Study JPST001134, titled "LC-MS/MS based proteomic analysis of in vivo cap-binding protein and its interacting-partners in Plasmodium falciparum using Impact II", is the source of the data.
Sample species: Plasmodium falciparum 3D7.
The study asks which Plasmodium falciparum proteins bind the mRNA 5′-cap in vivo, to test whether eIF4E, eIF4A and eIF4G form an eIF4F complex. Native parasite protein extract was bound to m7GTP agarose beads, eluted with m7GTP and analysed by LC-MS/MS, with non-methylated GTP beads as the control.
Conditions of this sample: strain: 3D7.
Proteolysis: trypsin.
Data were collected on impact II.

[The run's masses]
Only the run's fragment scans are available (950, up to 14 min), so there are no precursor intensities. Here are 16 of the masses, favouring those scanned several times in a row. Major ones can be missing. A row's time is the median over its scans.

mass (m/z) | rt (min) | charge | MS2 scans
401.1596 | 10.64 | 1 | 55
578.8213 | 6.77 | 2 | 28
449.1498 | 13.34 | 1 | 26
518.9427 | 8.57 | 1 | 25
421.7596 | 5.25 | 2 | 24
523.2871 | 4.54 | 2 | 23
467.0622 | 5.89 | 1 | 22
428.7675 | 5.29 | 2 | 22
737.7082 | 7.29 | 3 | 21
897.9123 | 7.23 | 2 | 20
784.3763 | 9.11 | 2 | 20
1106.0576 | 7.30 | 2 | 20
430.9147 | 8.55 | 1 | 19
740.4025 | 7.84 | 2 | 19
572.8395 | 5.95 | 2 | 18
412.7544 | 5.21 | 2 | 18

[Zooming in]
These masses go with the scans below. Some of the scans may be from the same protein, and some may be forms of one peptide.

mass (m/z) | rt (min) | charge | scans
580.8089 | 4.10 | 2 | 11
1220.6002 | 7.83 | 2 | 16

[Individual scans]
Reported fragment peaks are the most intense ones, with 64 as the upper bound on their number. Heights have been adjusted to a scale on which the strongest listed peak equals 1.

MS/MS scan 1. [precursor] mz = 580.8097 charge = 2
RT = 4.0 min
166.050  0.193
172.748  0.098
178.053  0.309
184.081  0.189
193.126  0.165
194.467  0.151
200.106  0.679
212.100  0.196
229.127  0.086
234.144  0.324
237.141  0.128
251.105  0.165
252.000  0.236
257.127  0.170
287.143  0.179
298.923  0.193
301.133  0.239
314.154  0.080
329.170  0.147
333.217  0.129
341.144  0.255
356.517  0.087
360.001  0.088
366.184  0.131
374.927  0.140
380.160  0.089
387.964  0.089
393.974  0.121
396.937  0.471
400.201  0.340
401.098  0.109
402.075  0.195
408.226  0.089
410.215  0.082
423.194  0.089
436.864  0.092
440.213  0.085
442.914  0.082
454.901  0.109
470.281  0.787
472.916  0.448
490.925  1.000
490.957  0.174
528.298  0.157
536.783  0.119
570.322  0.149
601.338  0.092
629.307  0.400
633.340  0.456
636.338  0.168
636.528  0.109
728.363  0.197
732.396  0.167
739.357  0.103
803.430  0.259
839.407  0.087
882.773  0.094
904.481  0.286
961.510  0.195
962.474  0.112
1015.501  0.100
Putative peptide: AQGTAVYHVSK
Match confidence: 99%
Source protein: Inosine-5'-monophosphate dehydrogenase (PF3D7_0920800, Q8I2U5)
Matched peaks:
mz,ion
234.144,y2
333.217,y3
470.281,y4
633.340,y5
732.396,y6
803.430,y7
904.481,y8
961.510,y9
200.106,b2
257.127,b3
536.783,y10-NH3 2+
341.144,b4-NH3
229.127,a3
400.201,internal-VYH

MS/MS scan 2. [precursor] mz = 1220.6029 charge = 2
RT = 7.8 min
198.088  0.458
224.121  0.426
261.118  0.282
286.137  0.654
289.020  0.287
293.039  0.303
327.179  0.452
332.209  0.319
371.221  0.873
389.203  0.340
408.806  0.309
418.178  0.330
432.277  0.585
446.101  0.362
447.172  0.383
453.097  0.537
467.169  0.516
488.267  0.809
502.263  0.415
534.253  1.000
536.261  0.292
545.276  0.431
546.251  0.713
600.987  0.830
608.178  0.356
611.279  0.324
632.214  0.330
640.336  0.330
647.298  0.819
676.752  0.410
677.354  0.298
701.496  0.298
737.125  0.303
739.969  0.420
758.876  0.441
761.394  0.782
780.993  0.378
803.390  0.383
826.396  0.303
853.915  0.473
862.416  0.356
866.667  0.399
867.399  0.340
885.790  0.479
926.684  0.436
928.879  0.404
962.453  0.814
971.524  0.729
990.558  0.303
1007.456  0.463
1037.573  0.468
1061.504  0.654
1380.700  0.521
Putative peptide: IGDIM(ox)TTDVVTGSYPINLSDANK
Match confidence: 90%
Source protein: Inosine-5'-monophosphate dehydrogenase (PF3D7_0920800, Q8I2U5)
Matched peaks:
mz,ion
534.253,y5
761.394,y7
971.524,y9
286.137,b3
546.251,b5
647.298,b6
962.453,b9
1061.504,b10

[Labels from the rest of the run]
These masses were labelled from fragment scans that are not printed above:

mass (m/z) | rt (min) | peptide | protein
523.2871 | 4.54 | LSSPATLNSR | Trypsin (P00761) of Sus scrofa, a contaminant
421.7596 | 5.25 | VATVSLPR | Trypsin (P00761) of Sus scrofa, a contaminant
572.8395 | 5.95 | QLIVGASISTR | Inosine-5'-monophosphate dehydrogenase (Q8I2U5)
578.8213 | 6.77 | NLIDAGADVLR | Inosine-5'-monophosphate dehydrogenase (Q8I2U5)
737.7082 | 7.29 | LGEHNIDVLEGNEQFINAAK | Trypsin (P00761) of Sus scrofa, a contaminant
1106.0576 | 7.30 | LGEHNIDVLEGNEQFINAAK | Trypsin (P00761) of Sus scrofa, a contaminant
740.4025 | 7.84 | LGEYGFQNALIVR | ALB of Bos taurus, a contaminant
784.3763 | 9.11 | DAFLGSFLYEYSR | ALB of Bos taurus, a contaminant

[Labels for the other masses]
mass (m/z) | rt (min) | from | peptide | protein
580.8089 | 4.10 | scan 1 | AQGTAVYHVSK | Inosine-5'-monophosphate dehydrogenase (Q8I2U5)
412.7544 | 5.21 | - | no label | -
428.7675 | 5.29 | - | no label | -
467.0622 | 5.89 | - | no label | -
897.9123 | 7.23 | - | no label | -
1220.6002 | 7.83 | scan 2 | IGDIM(ox)TTDVVTGSYPINLSDANK | Inosine-5'-monophosphate dehydrogenase (Q8I2U5)
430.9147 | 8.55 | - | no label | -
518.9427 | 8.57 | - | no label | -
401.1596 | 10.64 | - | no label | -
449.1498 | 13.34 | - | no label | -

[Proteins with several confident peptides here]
- Scans 1 and 2: 2 peptides of Inosine-5'-monophosphate dehydrogenase (PF3D7_0920800, Q8I2U5). These scans cover residues 160-182 and 325-335 of its 510 residues.